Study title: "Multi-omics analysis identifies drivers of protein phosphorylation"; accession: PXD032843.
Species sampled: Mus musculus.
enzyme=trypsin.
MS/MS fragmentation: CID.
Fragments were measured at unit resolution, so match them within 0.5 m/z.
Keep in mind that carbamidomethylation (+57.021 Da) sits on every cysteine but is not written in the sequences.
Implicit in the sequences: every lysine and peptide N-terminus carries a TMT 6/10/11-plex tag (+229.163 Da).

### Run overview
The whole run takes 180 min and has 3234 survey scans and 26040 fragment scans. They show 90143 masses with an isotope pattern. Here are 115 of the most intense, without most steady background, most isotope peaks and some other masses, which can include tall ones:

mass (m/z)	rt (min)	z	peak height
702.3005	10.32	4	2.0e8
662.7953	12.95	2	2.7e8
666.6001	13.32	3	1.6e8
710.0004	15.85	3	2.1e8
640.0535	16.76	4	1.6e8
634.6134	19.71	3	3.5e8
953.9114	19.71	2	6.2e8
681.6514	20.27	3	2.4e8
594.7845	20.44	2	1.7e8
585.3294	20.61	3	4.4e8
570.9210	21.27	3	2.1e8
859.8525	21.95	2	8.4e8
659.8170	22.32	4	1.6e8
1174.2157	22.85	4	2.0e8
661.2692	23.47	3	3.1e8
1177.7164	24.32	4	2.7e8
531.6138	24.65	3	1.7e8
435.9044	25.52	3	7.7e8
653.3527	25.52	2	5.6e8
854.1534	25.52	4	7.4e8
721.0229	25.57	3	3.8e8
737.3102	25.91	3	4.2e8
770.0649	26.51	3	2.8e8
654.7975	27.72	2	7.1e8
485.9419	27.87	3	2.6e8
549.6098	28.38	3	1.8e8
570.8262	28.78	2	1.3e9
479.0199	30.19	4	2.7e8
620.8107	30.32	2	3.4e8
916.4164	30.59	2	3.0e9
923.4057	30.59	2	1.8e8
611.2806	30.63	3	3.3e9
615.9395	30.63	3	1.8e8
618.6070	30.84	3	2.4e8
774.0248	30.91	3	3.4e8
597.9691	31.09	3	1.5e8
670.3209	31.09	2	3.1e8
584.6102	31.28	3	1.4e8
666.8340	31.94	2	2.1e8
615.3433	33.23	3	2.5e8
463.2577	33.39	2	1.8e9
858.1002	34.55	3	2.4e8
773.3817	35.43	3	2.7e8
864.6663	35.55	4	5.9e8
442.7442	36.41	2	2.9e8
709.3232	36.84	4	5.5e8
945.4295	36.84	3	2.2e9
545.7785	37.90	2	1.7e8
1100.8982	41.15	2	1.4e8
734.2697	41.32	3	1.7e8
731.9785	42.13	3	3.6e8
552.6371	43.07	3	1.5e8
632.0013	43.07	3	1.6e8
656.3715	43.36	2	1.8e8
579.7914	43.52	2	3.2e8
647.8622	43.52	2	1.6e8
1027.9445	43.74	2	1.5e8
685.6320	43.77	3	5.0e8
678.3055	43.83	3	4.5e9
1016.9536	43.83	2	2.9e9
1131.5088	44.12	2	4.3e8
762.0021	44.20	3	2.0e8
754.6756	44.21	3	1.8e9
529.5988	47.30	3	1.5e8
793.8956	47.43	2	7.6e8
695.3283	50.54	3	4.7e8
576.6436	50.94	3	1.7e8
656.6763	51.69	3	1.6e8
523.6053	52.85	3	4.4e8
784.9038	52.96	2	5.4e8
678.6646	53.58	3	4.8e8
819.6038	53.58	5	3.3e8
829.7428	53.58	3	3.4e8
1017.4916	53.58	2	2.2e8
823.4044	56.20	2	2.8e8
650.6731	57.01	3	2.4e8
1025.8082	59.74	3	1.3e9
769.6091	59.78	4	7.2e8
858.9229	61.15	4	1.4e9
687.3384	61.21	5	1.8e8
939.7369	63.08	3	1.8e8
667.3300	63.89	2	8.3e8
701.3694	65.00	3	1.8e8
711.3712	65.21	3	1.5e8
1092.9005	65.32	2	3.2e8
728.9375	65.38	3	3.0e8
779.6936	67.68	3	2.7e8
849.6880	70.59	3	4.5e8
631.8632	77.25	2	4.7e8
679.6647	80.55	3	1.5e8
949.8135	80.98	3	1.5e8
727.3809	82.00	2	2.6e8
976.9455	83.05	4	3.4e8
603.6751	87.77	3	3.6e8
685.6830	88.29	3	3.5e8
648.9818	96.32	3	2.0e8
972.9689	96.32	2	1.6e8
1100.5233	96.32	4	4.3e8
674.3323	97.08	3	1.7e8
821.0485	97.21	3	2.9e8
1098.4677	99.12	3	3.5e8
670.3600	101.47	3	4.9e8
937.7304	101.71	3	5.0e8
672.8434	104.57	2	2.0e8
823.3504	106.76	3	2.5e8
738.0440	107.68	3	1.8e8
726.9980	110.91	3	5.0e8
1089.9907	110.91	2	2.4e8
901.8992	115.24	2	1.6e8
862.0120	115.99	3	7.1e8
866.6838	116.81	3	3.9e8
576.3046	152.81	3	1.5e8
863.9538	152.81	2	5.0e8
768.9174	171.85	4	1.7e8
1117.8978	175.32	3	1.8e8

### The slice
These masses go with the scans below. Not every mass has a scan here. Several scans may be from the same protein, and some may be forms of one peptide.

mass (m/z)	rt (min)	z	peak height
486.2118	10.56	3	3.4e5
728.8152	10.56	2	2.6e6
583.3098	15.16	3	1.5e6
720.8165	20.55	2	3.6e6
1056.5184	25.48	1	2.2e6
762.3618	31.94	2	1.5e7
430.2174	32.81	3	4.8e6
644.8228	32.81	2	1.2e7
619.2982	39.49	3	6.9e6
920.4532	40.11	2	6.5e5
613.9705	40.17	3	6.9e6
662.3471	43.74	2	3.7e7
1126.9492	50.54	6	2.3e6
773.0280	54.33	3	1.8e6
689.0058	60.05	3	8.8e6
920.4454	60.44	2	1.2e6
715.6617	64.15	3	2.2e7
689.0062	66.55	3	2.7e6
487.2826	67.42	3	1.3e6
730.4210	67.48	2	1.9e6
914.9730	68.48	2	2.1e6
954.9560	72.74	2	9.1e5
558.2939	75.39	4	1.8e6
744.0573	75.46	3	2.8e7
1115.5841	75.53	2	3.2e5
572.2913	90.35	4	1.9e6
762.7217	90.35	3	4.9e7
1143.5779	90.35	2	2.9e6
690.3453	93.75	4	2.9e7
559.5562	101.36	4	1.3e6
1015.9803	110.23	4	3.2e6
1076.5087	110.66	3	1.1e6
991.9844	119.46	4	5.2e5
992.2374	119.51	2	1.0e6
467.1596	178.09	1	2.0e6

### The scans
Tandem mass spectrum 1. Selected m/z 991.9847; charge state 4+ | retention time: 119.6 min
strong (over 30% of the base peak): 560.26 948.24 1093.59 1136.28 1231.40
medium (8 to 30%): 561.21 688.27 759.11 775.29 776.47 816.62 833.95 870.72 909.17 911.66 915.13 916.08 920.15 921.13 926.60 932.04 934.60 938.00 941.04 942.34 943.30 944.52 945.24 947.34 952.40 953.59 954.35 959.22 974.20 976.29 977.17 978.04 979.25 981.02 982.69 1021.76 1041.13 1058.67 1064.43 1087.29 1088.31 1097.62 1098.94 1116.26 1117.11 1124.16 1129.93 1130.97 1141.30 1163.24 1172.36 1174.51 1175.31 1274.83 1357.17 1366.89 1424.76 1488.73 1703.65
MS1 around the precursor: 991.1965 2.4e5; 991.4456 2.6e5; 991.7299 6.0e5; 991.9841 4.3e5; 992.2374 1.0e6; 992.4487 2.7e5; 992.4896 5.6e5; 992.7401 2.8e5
Annotated peaks:
y3	560.26
y4	688.27
y5	775.29
y16^2	943.30
b8	1087.29
b20^2	1231.40
b21^2	1274.83
b23^2	1366.89
b29^2	1703.65
b16^2 or y26^3	1041.13
b9 or b19^2	1174.51
y3 isotope	561.21
y5 isotope	776.47
b8 isotope	1088.31
Sequences that fit:
1. EMPGSNIESS[+79.9663]PEVEERPAVLSALDQSQSQPSK [weak]
2. EMPGSNIES[+79.9663]SPEVEERPAVLSALDQSQSQPSK [very weak]
3. EMPGS[+79.9663]NIESSPEVEERPAVLSALDQSQSQPSK [very weak]

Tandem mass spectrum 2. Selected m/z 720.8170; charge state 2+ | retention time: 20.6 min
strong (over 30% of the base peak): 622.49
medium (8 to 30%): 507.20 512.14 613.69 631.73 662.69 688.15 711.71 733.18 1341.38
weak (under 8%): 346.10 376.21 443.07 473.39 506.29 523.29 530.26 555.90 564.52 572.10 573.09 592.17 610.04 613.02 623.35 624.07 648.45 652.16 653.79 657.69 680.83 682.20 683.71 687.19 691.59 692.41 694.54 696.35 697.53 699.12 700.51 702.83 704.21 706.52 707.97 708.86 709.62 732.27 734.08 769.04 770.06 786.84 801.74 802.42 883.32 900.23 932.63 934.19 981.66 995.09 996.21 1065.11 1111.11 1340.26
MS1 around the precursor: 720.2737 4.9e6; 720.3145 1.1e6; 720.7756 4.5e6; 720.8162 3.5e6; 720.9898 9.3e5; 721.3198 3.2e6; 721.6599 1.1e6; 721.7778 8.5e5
Annotated peaks:
y1	376.21
y2	507.20
y4	733.18
b4	707.97
y5-H3PO4	802.42
y5-NH3	883.32
b3-H3PO4	443.07
b4-H3PO4	610.04
parent-H2O^2	711.71
b4 isotope	708.86
y4 isotope	734.08
Sequences that fit:
1. S[+79.9663]GSS[+79.9663]PEMK [moderate]
2. SGS[+79.9663]S[+79.9663]PEMK [very weak]

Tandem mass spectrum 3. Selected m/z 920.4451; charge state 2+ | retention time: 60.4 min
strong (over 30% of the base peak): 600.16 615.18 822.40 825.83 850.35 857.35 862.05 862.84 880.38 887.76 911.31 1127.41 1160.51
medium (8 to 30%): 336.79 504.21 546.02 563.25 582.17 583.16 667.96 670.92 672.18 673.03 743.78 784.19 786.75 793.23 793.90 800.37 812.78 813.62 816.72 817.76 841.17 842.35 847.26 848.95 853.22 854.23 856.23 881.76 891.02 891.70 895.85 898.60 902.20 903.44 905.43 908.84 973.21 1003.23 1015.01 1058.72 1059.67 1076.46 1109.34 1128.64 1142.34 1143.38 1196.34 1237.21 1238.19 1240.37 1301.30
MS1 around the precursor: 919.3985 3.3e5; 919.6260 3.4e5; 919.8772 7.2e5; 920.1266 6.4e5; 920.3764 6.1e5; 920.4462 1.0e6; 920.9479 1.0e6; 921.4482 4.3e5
Annotated peaks:
y6	600.16
y8	842.35
y9	973.21
y11	1127.41
b2	546.02
b8	1240.37
y6-H2O	582.17
y12-H3PO4	1196.34
b3-H3PO4	615.18
b4-NH3	793.23
b5-NH3	850.35
b8-H3PO4	1142.34
parent-H2O^2	911.31
y6-H2O isotope	583.16
b8-H3PO4 isotope	1143.38
Sequences that fit:
1. CRS[+79.9663]PGMLEPLGSAR [strong]

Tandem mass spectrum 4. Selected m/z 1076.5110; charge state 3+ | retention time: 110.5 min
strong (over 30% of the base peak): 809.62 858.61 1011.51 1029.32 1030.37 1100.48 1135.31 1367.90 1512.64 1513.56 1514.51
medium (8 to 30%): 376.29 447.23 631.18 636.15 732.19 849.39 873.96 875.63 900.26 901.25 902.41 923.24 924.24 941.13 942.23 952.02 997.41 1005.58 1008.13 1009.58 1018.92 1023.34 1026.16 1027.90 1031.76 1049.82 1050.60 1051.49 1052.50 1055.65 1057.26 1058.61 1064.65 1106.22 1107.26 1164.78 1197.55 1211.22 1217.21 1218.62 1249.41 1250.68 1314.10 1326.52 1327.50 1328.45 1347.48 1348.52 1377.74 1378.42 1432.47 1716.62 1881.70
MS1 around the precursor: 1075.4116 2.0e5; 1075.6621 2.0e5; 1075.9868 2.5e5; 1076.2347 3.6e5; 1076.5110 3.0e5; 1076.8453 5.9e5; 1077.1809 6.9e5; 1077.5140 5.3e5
Annotated peaks:
y1	376.29
y2	447.23
y7	1106.22
y9	1347.48
y13^2	858.61
y14^2	923.24
y17^2	1051.49
y18^2	1100.48
y19^2	1164.78
b4	636.15
b6	900.26
b7	1029.32
b9	1197.55
b10	1326.52
b12	1512.64
b16^2	941.13
b17^2	997.41
b19^2	1135.31
y4-H3PO4	631.18
y5-H3PO4	732.19
y9-H3PO4	1249.41
y11-H2O	1513.56
y14-H3PO4^2	873.96
b7-H2O	1011.51
b24-H3PO4^2	1377.74
y12^2 or y13-H3PO4^2	809.62
y13-H2O^2 or b14^2	849.39
b6 isotope	901.25
b7 isotope	1030.37
y7 isotope	1107.26
y9 isotope	1348.52
y11-H2O isotope	1514.51
Sequences that fit:
1. GSYVTYEPAEGEPSAILQM[+15.9949]ETDS[+79.9663]AK [moderate]
2. GSYVTYEPAEGEPSAILQM[+15.9949]ET[+79.9663]DSAK [very weak]

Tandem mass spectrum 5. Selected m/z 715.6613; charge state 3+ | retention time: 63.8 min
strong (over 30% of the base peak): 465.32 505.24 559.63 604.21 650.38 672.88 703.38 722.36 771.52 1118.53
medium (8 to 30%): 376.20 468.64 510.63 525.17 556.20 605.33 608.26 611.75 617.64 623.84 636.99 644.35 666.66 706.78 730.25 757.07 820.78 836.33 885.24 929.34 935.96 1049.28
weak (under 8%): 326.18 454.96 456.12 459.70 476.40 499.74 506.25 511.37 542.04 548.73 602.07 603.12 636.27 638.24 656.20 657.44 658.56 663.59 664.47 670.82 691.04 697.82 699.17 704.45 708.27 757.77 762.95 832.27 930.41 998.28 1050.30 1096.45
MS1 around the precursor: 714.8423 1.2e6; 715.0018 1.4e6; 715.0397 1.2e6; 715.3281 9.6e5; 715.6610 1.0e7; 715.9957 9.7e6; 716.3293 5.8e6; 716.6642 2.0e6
Annotated peaks:
y1	376.20
y2	505.24
y3	604.21
y4	703.38
y5	832.27
y6	929.34
y6^2	465.32
y7	1096.45
y7^2	548.73
b5^2	468.64
b6	1049.28
b6^2	525.17
b10^2	771.52
b11^2	820.78
b12^2	885.24
y7-H3PO4^2	499.74
y8-H3PO4^2	556.20
b6-H3PO4^2	476.40
b7-H3PO4^2	559.63
b8-H3PO4^2	608.26
b9-H3PO4^2	672.88
b12-H3PO4^2	836.33
y2 isotope	506.25
y6 isotope	930.41
b6 isotope	1050.30
Sequences that fit:
1. RSS[+79.9663]S[+79.9663]ELS[+79.9663]PEVVEK [weak]
2. RS[+79.9663]S[+79.9663]SELS[+79.9663]PEVVEK [very weak]
3. RS[+79.9663]SS[+79.9663]ELS[+79.9663]PEVVEK [very weak]

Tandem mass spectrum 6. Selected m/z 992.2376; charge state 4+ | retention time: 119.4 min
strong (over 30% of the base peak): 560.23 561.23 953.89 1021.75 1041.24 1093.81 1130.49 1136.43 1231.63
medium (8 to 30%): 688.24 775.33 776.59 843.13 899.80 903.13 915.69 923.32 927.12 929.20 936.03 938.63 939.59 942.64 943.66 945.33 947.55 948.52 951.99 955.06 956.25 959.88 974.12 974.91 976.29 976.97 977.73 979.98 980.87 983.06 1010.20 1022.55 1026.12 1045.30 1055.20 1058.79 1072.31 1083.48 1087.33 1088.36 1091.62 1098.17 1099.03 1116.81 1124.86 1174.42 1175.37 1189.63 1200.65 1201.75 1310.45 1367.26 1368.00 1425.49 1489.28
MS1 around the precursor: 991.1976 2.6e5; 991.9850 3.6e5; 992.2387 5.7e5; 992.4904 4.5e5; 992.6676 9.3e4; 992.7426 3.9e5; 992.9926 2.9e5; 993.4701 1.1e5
Annotated peaks:
y3	560.23
y4	688.24
y5	775.33
b22^2	1310.45
b16^2 or y26^3	1041.24
b9 or b19^2	1174.42
y3 isotope	561.23
Sequences that fit:
1. EMPGSNIESS[+79.9663]PEVEERPAVLSALDQSQSQPSK selected as M+1 [very weak]
2. EMPGSN[+0.9840]IESS[+79.9663]PEVEERPAVLSALDQSQSQPSK [very weak]
3. EMPGSNIESSPEVEERPAVLSALDQS[+79.9663]QSQPSK selected as M+1 [very weak]
4. EMPGSNIESSPEVEERPAVLS[+79.9663]ALDQSQSQPSK selected as M+1 [very weak]

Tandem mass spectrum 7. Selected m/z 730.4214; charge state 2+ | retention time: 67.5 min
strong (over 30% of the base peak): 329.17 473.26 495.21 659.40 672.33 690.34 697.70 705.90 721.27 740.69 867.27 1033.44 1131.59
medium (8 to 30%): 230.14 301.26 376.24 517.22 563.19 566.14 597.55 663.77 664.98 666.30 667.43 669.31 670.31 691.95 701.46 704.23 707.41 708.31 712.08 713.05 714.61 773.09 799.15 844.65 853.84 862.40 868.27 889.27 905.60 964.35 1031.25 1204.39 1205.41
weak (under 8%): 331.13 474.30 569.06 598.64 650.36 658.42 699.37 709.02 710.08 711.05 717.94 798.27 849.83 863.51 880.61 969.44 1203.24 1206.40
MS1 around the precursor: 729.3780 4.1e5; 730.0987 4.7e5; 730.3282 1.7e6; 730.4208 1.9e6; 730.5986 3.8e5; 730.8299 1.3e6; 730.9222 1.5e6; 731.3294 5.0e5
Annotated peaks:
y1	376.24
y2	473.26
y4	669.31
y6	867.27
y8	1131.59
b1	329.17
b4	690.34
y8-H3PO4	1033.44
b3-H3PO4	495.21
b4-H2O	672.33
b7-H2O	969.44
a1	301.26
parent-H2O^2	721.27
y2 isotope	474.30
y4 isotope	670.31
y6 isotope	868.27
Sequences that fit:
1. VPS[+79.9663]PTPVPK [strong]

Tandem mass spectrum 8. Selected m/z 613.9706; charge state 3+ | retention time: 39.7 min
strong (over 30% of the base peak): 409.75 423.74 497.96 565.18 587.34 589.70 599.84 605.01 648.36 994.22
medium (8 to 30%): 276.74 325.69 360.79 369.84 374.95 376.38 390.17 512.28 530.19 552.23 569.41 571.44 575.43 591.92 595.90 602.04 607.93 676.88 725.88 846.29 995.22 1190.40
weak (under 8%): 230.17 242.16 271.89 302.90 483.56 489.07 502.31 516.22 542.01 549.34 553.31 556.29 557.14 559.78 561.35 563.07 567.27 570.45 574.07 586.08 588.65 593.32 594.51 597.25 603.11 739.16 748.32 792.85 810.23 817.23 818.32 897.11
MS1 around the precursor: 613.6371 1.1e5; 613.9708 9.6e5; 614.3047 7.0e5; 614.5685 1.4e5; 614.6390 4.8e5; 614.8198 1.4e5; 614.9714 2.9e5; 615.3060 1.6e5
Annotated peaks:
y3	390.17
y5	591.92
y6	739.16
y7	810.23
y8	897.11
y9	994.22
y9^2	497.96
y11	1190.40
y11^2	595.90
b2^2	242.16
b3^2	325.69
b5	846.29
b5^2	423.74
b11^2	725.88
y5-H2O	574.07
b3-H3PO4	552.23
b3-H3PO4^2	276.74
b5-H3PO4^2	374.95
b8-H3PO4^2	502.31
b11-H3PO4^2	676.88
parent-H2O^3	607.93
b3-H3PO4 isotope	553.31
y9 isotope	995.22
Sequences that fit:
1. PRS[+79.9663]PVPSAFSDQSR [very strong]

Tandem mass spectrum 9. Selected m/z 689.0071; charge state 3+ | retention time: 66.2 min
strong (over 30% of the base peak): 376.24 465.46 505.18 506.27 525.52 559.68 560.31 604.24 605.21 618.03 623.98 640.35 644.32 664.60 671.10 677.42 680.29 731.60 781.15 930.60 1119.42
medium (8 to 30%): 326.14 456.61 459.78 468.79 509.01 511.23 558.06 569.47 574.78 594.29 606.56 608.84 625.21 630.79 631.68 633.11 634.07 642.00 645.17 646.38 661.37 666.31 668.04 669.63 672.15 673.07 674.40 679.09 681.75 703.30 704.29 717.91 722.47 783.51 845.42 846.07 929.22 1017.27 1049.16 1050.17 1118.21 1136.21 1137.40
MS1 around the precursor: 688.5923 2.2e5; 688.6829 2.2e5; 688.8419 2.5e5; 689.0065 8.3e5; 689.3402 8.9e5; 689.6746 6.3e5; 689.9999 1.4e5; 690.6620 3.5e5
Annotated peaks:
y1	376.24
y2	505.18
y3	604.24
y4	703.30
y6^2	465.46
y7^2	509.01
b3	640.35
b5^2	468.79
b6^2	525.52
b7	1136.21
b9^2	681.75
b11^2	781.15
b12^2	845.42
y10-H3PO4^2	664.60
b10-H2O^2	722.47
b10^2 or b11-H3PO4^2	731.60
y3 isotope	605.21
Sequences that fit:
1. RSS[+79.9663]S[+79.9663]ELSPEVVEK [very weak]
2. RSSS[+79.9663]ELS[+79.9663]PEVVEK [very weak]
3. RS[+79.9663]SS[+79.9663]ELSPEVVEK [very weak]
4. RS[+79.9663]S[+79.9663]SELSPEVVEK [very weak]

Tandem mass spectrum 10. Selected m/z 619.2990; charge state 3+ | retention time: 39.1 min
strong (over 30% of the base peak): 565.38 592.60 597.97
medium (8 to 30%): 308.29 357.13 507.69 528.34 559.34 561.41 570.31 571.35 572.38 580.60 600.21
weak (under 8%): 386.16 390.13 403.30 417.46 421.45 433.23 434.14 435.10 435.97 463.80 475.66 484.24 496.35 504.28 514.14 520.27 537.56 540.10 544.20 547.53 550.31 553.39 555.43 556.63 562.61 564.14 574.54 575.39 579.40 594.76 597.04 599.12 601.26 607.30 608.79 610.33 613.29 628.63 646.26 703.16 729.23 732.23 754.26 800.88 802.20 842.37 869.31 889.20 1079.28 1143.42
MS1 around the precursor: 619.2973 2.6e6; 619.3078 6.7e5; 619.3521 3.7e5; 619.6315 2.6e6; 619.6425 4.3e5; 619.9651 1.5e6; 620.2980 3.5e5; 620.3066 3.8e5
Annotated peaks:
y6	600.21
y8	842.37
y11^2	572.38
b6^2	507.69
b2-H2O	528.34
b3-H3PO4^2	308.29
b3^2 or b4-H3PO4^2	357.13
y6 isotope	601.26
Sequences that fit:
1. CRS[+79.9663]PGM[+15.9949]LEPLGSAR [very strong]

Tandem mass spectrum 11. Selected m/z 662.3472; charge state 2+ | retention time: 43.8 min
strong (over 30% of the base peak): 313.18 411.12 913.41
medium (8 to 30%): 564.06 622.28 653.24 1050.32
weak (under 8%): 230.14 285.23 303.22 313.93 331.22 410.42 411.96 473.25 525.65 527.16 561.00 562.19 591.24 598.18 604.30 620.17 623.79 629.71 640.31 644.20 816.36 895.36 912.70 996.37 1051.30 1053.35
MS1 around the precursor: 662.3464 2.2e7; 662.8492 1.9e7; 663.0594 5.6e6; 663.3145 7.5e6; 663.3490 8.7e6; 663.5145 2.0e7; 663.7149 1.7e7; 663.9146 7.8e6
Annotated peaks:
y8	816.36
y9	913.41
b1	411.12
y9-H2O	895.36
b2-H3PO4	410.42
parent-H2O^2	653.24
b1 isotope	411.96
Sequences that fit:
1. T[+79.9663]PPVALSSSR [strong]

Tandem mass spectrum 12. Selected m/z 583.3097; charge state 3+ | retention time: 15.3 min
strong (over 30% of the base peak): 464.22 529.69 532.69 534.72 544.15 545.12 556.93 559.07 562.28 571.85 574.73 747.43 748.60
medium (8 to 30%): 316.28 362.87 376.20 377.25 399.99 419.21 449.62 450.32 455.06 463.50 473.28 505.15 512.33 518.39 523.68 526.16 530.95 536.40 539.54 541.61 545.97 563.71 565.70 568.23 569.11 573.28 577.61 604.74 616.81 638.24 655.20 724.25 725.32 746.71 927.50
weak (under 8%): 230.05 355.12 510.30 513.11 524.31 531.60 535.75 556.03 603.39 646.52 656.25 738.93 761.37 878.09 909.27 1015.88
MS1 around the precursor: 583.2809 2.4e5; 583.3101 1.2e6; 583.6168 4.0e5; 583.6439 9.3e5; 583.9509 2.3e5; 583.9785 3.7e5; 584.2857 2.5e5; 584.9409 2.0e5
Annotated peaks:
y1	376.20
b6^2	463.50
b7^2	512.33
y3-H2O	526.16
y5-H3PO4	724.25
y10-H3PO4^2	646.52
b6-NH3	909.27
y5-H3PO4^2 or y4^2	362.87
y3 or a3	544.15
Sequences that fit:
1. EGRPQEPT[+79.9663]PAK [strong]

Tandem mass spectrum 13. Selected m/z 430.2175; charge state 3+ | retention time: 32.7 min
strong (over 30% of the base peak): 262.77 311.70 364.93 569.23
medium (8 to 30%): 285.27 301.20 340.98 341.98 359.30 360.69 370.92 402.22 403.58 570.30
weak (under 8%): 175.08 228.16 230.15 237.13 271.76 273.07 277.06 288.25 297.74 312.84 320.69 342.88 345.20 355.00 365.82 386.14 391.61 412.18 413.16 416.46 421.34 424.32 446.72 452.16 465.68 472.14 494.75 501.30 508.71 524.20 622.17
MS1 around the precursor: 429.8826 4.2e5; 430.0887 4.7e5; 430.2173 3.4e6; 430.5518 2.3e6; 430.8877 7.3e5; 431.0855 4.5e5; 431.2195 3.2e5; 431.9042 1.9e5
Annotated peaks:
y1	175.08
y2	288.25
y3	359.30
y5	569.23
y5^2	285.27
b3-H3PO4^2	311.70
b6-H3PO4^2	452.16
b7-H3PO4^2	508.71
y5 isotope	570.30
Sequences that fit:
1. S[+79.9663]RS[+79.9663]PLAIR [strong]

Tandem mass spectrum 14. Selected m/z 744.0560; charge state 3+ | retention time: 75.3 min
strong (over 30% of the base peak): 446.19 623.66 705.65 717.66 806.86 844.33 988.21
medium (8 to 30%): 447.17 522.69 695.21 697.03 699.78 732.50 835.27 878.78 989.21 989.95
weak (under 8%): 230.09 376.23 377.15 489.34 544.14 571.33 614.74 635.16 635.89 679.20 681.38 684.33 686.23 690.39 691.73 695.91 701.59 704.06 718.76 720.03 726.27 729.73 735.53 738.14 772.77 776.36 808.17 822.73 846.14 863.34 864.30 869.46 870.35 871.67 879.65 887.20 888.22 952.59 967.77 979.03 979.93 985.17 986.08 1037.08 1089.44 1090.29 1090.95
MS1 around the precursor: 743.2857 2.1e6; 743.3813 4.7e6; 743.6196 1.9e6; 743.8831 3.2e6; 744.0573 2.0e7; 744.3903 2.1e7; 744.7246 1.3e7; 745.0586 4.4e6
Annotated peaks:
y1	376.23
y2	489.34
y5	776.36
y6	863.34
y8	1089.44
y9^2	623.66
y13^2	844.33
b2	544.14
b5	870.35
b9^2	684.33
b2-H3PO4	446.19
b7-H3PO4^2	522.69
b12-H3PO4^2	772.77
y13-H2O^2 or y13-NH3^2	835.27
b14-H3PO4^2 or y14-H3PO4^2	878.78
b2-H3PO4 isotope	447.17
y6 isotope	864.30
Sequences that fit:
1. FS[+79.9663]PTQDRPESSTVLK [very strong]

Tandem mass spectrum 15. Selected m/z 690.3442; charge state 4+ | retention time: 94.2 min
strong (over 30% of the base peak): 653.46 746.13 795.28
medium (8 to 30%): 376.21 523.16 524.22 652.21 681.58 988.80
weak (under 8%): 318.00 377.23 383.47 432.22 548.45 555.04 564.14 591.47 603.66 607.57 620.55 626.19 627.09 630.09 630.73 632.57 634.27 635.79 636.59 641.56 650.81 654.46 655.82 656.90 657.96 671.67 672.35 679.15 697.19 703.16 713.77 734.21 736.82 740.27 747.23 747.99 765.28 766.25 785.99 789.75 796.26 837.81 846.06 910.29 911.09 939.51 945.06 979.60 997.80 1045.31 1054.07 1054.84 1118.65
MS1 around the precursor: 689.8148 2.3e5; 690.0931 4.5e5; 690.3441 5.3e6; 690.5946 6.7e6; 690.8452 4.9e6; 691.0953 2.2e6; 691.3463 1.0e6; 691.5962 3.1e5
Annotated peaks:
y1	376.21
y2	523.16
y3	652.21
b9^2	671.67
b16^2	1054.07
b17^3	746.13
b18^3	795.28
y3-H2O	634.27
b15-NH3^2 or b15-H2O^2	988.80
y1 isotope	377.23
y2 isotope	524.22
Sequences that fit:
1. ELSHS[+79.9663]PPRENSFESSLEFK [moderate]
2. ELS[+79.9663]HSPPRENSFESSLEFK [very weak]
3. ELSHSPPRENS[+79.9663]FESSLEFK [very weak]

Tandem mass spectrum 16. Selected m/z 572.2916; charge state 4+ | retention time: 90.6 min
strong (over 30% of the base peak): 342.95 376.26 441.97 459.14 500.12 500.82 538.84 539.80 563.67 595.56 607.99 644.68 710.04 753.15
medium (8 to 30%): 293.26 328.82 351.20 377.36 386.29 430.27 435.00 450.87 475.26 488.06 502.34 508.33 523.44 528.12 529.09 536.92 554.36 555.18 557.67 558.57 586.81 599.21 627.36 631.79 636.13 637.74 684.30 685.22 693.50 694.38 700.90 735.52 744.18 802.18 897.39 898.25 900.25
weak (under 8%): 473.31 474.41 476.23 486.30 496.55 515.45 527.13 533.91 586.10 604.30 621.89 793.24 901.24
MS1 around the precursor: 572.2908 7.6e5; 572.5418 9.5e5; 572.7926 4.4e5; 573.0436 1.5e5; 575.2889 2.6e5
Annotated peaks:
y1	376.26
y2	475.26
y3	604.30
y4^2	351.20
y6^2	508.33
y7^2	536.92
y9^2	644.68
b3	488.06
b5	684.30
b8^2	500.12
b10^2	607.99
b12^2	710.04
b11-H2O^2	627.36
b7 or y14^2	900.25
y1 isotope	377.36
y2 isotope	476.23
Sequences that fit:
1. NSGPVSEVNTGFS[+79.9663]PEVK [very strong]

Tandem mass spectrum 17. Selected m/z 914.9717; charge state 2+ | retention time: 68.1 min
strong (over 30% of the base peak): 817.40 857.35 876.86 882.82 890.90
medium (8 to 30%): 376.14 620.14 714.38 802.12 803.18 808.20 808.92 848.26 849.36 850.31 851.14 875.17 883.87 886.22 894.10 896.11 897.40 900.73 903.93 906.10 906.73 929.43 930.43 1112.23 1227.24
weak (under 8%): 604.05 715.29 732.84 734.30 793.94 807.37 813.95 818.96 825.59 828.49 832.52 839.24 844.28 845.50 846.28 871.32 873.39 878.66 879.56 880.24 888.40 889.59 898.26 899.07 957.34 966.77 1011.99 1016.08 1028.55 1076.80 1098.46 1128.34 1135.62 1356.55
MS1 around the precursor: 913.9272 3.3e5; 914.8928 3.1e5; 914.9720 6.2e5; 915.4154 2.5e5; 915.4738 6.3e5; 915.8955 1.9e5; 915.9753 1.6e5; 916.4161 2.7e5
Annotated peaks:
y5	832.52
y6	929.43
b4	620.14
b6-H3PO4	802.12
b8-H3PO4	1028.55
a8	1098.46
y1 or a2	376.14
parent-H2O^2	906.10
parent-NH3^2	906.73
y6 isotope	930.43
Sequences that fit:
1. SSSELS[+79.9663]PEVVEK [moderate]
2. S[+79.9663]SSELSPEVVEK [very weak]
3. SSS[+79.9663]ELSPEVVEK [very weak]
4. SS[+79.9663]SELSPEVVEK [very weak]

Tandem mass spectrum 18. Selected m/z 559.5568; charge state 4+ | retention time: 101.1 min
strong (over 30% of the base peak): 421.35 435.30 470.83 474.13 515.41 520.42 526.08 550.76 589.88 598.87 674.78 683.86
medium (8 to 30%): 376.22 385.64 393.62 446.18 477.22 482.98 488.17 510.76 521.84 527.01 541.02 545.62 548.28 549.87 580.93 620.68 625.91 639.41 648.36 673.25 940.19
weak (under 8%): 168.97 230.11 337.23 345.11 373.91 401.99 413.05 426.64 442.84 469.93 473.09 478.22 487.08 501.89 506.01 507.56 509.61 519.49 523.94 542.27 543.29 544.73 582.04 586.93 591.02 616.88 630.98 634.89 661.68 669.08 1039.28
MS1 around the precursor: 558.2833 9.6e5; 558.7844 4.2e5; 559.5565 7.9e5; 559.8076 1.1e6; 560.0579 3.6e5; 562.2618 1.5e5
Annotated peaks: none made
Sequences that fit: no confident match

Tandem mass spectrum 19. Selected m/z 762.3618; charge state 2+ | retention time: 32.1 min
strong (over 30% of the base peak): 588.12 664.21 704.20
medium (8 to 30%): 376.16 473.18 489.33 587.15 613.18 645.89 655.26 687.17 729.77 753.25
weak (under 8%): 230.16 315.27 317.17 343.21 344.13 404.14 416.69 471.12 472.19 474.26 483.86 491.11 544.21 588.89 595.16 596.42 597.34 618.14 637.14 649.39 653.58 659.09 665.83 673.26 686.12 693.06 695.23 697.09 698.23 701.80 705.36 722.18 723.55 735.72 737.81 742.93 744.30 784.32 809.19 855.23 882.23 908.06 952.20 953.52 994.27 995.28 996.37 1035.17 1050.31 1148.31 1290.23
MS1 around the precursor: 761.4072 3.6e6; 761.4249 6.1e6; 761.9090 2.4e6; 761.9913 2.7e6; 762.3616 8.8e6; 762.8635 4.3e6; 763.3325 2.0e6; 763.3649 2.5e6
Annotated peaks:
y2	489.33
y6	953.52
b2	404.14
b5	809.19
b7	1035.17
b8	1148.31
y2-NH3	472.19
y4-NH3	698.23
y5-H3PO4	784.32
b3-H3PO4	473.18
b4-H3PO4	544.21
b8-H3PO4	1050.31
y1 or a2	376.16
parent-H2O^2	753.25
b3-H3PO4 isotope	474.26
Sequences that fit:
1. SSS[+79.9663]AS[+79.9663]PELK [strong]
2. SS[+79.9663]SAS[+79.9663]PELK [very weak]

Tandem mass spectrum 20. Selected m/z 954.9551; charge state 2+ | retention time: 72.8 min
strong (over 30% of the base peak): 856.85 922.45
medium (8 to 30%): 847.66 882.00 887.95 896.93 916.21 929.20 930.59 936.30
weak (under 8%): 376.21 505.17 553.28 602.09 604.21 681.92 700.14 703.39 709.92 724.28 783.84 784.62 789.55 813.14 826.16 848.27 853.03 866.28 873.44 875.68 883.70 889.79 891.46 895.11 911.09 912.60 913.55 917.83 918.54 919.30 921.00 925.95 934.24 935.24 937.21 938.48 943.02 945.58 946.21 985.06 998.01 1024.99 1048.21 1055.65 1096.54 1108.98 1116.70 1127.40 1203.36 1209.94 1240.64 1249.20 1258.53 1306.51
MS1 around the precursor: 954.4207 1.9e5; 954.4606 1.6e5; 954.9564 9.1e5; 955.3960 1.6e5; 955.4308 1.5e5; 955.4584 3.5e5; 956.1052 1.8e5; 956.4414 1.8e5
Annotated peaks:
y1	376.21
y2	505.17
y3	604.21
y4	703.39
y6	929.20
y7	1096.54
b4	700.14
b5	813.14
y9-H3PO4	1240.64
b4-H3PO4	602.09
b10-H3PO4	1306.51
Sequences that fit:
1. S[+79.9663]SSELS[+79.9663]PEVVEK [weak]
2. SS[+79.9663]SELS[+79.9663]PEVVEK [very weak]
3. SSS[+79.9663]ELS[+79.9663]PEVVEK [very weak]

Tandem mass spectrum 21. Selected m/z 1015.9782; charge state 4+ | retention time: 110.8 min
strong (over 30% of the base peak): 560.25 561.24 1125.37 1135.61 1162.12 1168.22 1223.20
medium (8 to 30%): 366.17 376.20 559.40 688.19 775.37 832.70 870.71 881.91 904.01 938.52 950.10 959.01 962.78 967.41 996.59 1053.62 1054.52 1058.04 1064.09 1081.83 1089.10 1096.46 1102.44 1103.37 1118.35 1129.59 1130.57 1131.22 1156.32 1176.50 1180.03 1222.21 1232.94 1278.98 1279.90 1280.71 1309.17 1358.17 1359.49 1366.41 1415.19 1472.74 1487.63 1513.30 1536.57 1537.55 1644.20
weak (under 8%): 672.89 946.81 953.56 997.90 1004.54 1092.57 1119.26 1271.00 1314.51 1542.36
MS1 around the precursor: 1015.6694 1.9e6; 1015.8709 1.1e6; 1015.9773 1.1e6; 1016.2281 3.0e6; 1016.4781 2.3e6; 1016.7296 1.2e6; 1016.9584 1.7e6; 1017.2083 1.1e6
Annotated peaks:
y1	376.20
y3	560.25
y4	688.19
y5	775.37
y8	1118.35
b16^2	1089.10
b20^2	1278.98
b22^2	1358.17
b25^2	1536.57
b27^2	1644.20
b22-H3PO4^2	1309.17
y12-NH3 or b25-H3PO4^2	1487.63
y3 isotope	561.24
y8 isotope	1119.26
Sequences that fit:
1. EM[+15.9949]PGS[+79.9663]NIESS[+79.9663]PEVEERPAVLSALDQSQSQPSK [weak]
2. EM[+15.9949]PGSNIES[+79.9663]S[+79.9663]PEVEERPAVLSALDQSQSQPSK [very weak]
3. EM[+15.9949]PGS[+79.9663]NIES[+79.9663]SPEVEERPAVLSALDQSQSQPSK [very weak]

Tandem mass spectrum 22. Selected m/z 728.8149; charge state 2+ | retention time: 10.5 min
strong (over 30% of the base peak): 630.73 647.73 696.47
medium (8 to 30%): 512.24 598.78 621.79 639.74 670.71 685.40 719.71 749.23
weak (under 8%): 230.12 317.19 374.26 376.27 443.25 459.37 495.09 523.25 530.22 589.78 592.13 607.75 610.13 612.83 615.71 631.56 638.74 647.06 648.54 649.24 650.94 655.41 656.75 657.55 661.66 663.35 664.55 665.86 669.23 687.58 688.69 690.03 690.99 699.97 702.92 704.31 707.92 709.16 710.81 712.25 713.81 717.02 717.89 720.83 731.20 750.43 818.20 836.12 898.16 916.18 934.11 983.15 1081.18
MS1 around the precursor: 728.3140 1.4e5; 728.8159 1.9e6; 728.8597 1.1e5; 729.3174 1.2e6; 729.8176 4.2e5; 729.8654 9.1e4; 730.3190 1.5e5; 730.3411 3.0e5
Annotated peaks:
y1	376.27
y2	523.25
y4	749.23
b4	707.92
b6	934.11
b7	1081.18
y5-H3PO4	818.20
b3-H3PO4	443.25
b4-H3PO4	610.13
b4-H2O	690.03
b6-H3PO4	836.12
b7-H3PO4	983.15
parent-H2O^2	719.71
b4-H2O isotope	690.99
y4 isotope	750.43
Sequences that fit:
1. SGS[+79.9663]S[+79.9663]PEM[+15.9949]K [strong]

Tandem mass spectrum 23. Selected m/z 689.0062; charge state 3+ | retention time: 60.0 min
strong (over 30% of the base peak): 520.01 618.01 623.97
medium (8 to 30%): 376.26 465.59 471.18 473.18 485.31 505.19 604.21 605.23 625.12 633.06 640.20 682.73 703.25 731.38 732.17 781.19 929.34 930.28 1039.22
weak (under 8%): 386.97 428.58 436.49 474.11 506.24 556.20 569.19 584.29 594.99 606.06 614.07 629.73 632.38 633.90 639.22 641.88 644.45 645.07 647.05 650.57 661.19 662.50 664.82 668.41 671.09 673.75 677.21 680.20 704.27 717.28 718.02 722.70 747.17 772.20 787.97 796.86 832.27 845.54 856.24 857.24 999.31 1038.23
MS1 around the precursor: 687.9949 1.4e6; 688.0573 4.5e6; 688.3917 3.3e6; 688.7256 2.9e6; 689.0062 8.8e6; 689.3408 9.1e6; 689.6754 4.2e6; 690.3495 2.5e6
Annotated peaks:
y1	376.26
y2	505.19
y3	604.21
y4	703.25
y5	832.27
y6	929.34
y6^2	465.59
b3	640.20
b5	856.24
b6^2	485.31
b10^2	731.38
b11^2	781.19
y8-H3PO4^2	556.20
b7-H3PO4^2	520.01
b9-H3PO4^2	633.06
b11-H3PO4^2	732.17
y2 isotope	506.24
y4 isotope	704.27
Sequences that fit:
1. RS[+79.9663]SSELS[+79.9663]PEVVEK [weak]
2. RSS[+79.9663]SELS[+79.9663]PEVVEK [very weak]
3. RSSS[+79.9663]ELS[+79.9663]PEVVEK [very weak]

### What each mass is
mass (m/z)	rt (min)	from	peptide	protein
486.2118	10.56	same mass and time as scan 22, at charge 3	SGS[+79.9663]S[+79.9663]PEM[+15.9949]K	Srrm2
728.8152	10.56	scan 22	SGS[+79.9663]S[+79.9663]PEM[+15.9949]K	Srrm2
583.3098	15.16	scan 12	EGRPQEPT[+79.9663]PAK	Srrm2
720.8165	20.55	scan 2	S[+79.9663]GSS[+79.9663]PEMK (site uncertain)	Srrm2
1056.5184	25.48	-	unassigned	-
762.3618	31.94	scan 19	SSS[+79.9663]AS[+79.9663]PELK (site uncertain)	Srrm2
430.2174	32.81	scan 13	S[+79.9663]RS[+79.9663]PLAIR	Srrm2 (or a close relative)
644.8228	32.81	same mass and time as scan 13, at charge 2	S[+79.9663]RS[+79.9663]PLAIR	Srrm2 (or a close relative)
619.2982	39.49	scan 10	CRS[+79.9663]PGM[+15.9949]LEPLGSAR	Srrm2
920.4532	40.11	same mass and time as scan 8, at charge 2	PRS[+79.9663]PVPSAFSDQSR	Srrm2
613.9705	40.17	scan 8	PRS[+79.9663]PVPSAFSDQSR	Srrm2
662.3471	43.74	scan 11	T[+79.9663]PPVALSSSR	Srrm2
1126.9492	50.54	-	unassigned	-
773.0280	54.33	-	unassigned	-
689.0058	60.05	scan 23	RS[+79.9663]SSELS[+79.9663]PEVVEK (site uncertain)	Srrm2
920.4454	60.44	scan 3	CRS[+79.9663]PGMLEPLGSAR	Srrm2
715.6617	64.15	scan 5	RSS[+79.9663]S[+79.9663]ELS[+79.9663]PEVVEK (site uncertain)	Srrm2
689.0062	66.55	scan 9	RSS[+79.9663]S[+79.9663]ELSPEVVEK (only a guess)	Srrm2, if the peptide is right
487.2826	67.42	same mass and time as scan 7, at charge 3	VPS[+79.9663]PTPVPK	Srrm2
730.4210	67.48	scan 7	VPS[+79.9663]PTPVPK	Srrm2
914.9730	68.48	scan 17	SSSELS[+79.9663]PEVVEK (site uncertain)	Srrm2
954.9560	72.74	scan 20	S[+79.9663]SSELS[+79.9663]PEVVEK (site uncertain)	Srrm2
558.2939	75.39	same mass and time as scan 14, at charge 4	FS[+79.9663]PTQDRPESSTVLK	Srrm2
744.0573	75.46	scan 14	FS[+79.9663]PTQDRPESSTVLK	Srrm2
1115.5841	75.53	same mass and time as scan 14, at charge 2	FS[+79.9663]PTQDRPESSTVLK	Srrm2
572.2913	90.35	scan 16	NSGPVSEVNTGFS[+79.9663]PEVK	Srrm2
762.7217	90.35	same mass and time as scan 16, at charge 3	NSGPVSEVNTGFS[+79.9663]PEVK	Srrm2
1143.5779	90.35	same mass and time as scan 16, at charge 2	NSGPVSEVNTGFS[+79.9663]PEVK	Srrm2
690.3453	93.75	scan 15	ELSHS[+79.9663]PPRENSFESSLEFK (site uncertain)	Srrm2
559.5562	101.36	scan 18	unassigned	-
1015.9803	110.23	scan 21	EM[+15.9949]PGS[+79.9663]NIESS[+79.9663]PEVEERPAVLSALDQSQSQPSK (site uncertain)	Srrm2
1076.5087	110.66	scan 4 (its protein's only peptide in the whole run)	GSYVTYEPAEGEPSAILQM[+15.9949]ETDS[+79.9663]AK (site uncertain)	Smagp (rests on one peptide)
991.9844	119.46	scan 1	EMPGSNIESS[+79.9663]PEVEERPAVLSALDQSQSQPSK (site uncertain)	Srrm2
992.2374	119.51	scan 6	EMPGSNIESS[+79.9663]PEVEERPAVLSALDQSQSQPSK selected as M+1 (only a guess)	Srrm2, if the peptide is right
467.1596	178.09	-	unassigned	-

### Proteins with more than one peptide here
- Scans 1, 2, 3, 5, 7, 8, 10, 11, 12, 13, 14, 15, 16, 17, 19, 20, 21, 22 and 23: 14 peptides of Serine/arginine repetitive matrix protein 2 (Srrm2, Q8BTI8). These scans cover residues 1150-1164, 1221-1252, 1274-1309, 1337-1349, 1376-1384, 1554-1561, 1996-2003, 2056-2065, 2082-2095, 2402-2415, 2533-2541 and 2546-2556 of its 2703 residues. 1 of the peptides could also come from a close relative. Scans 6 and 9 may belong here too.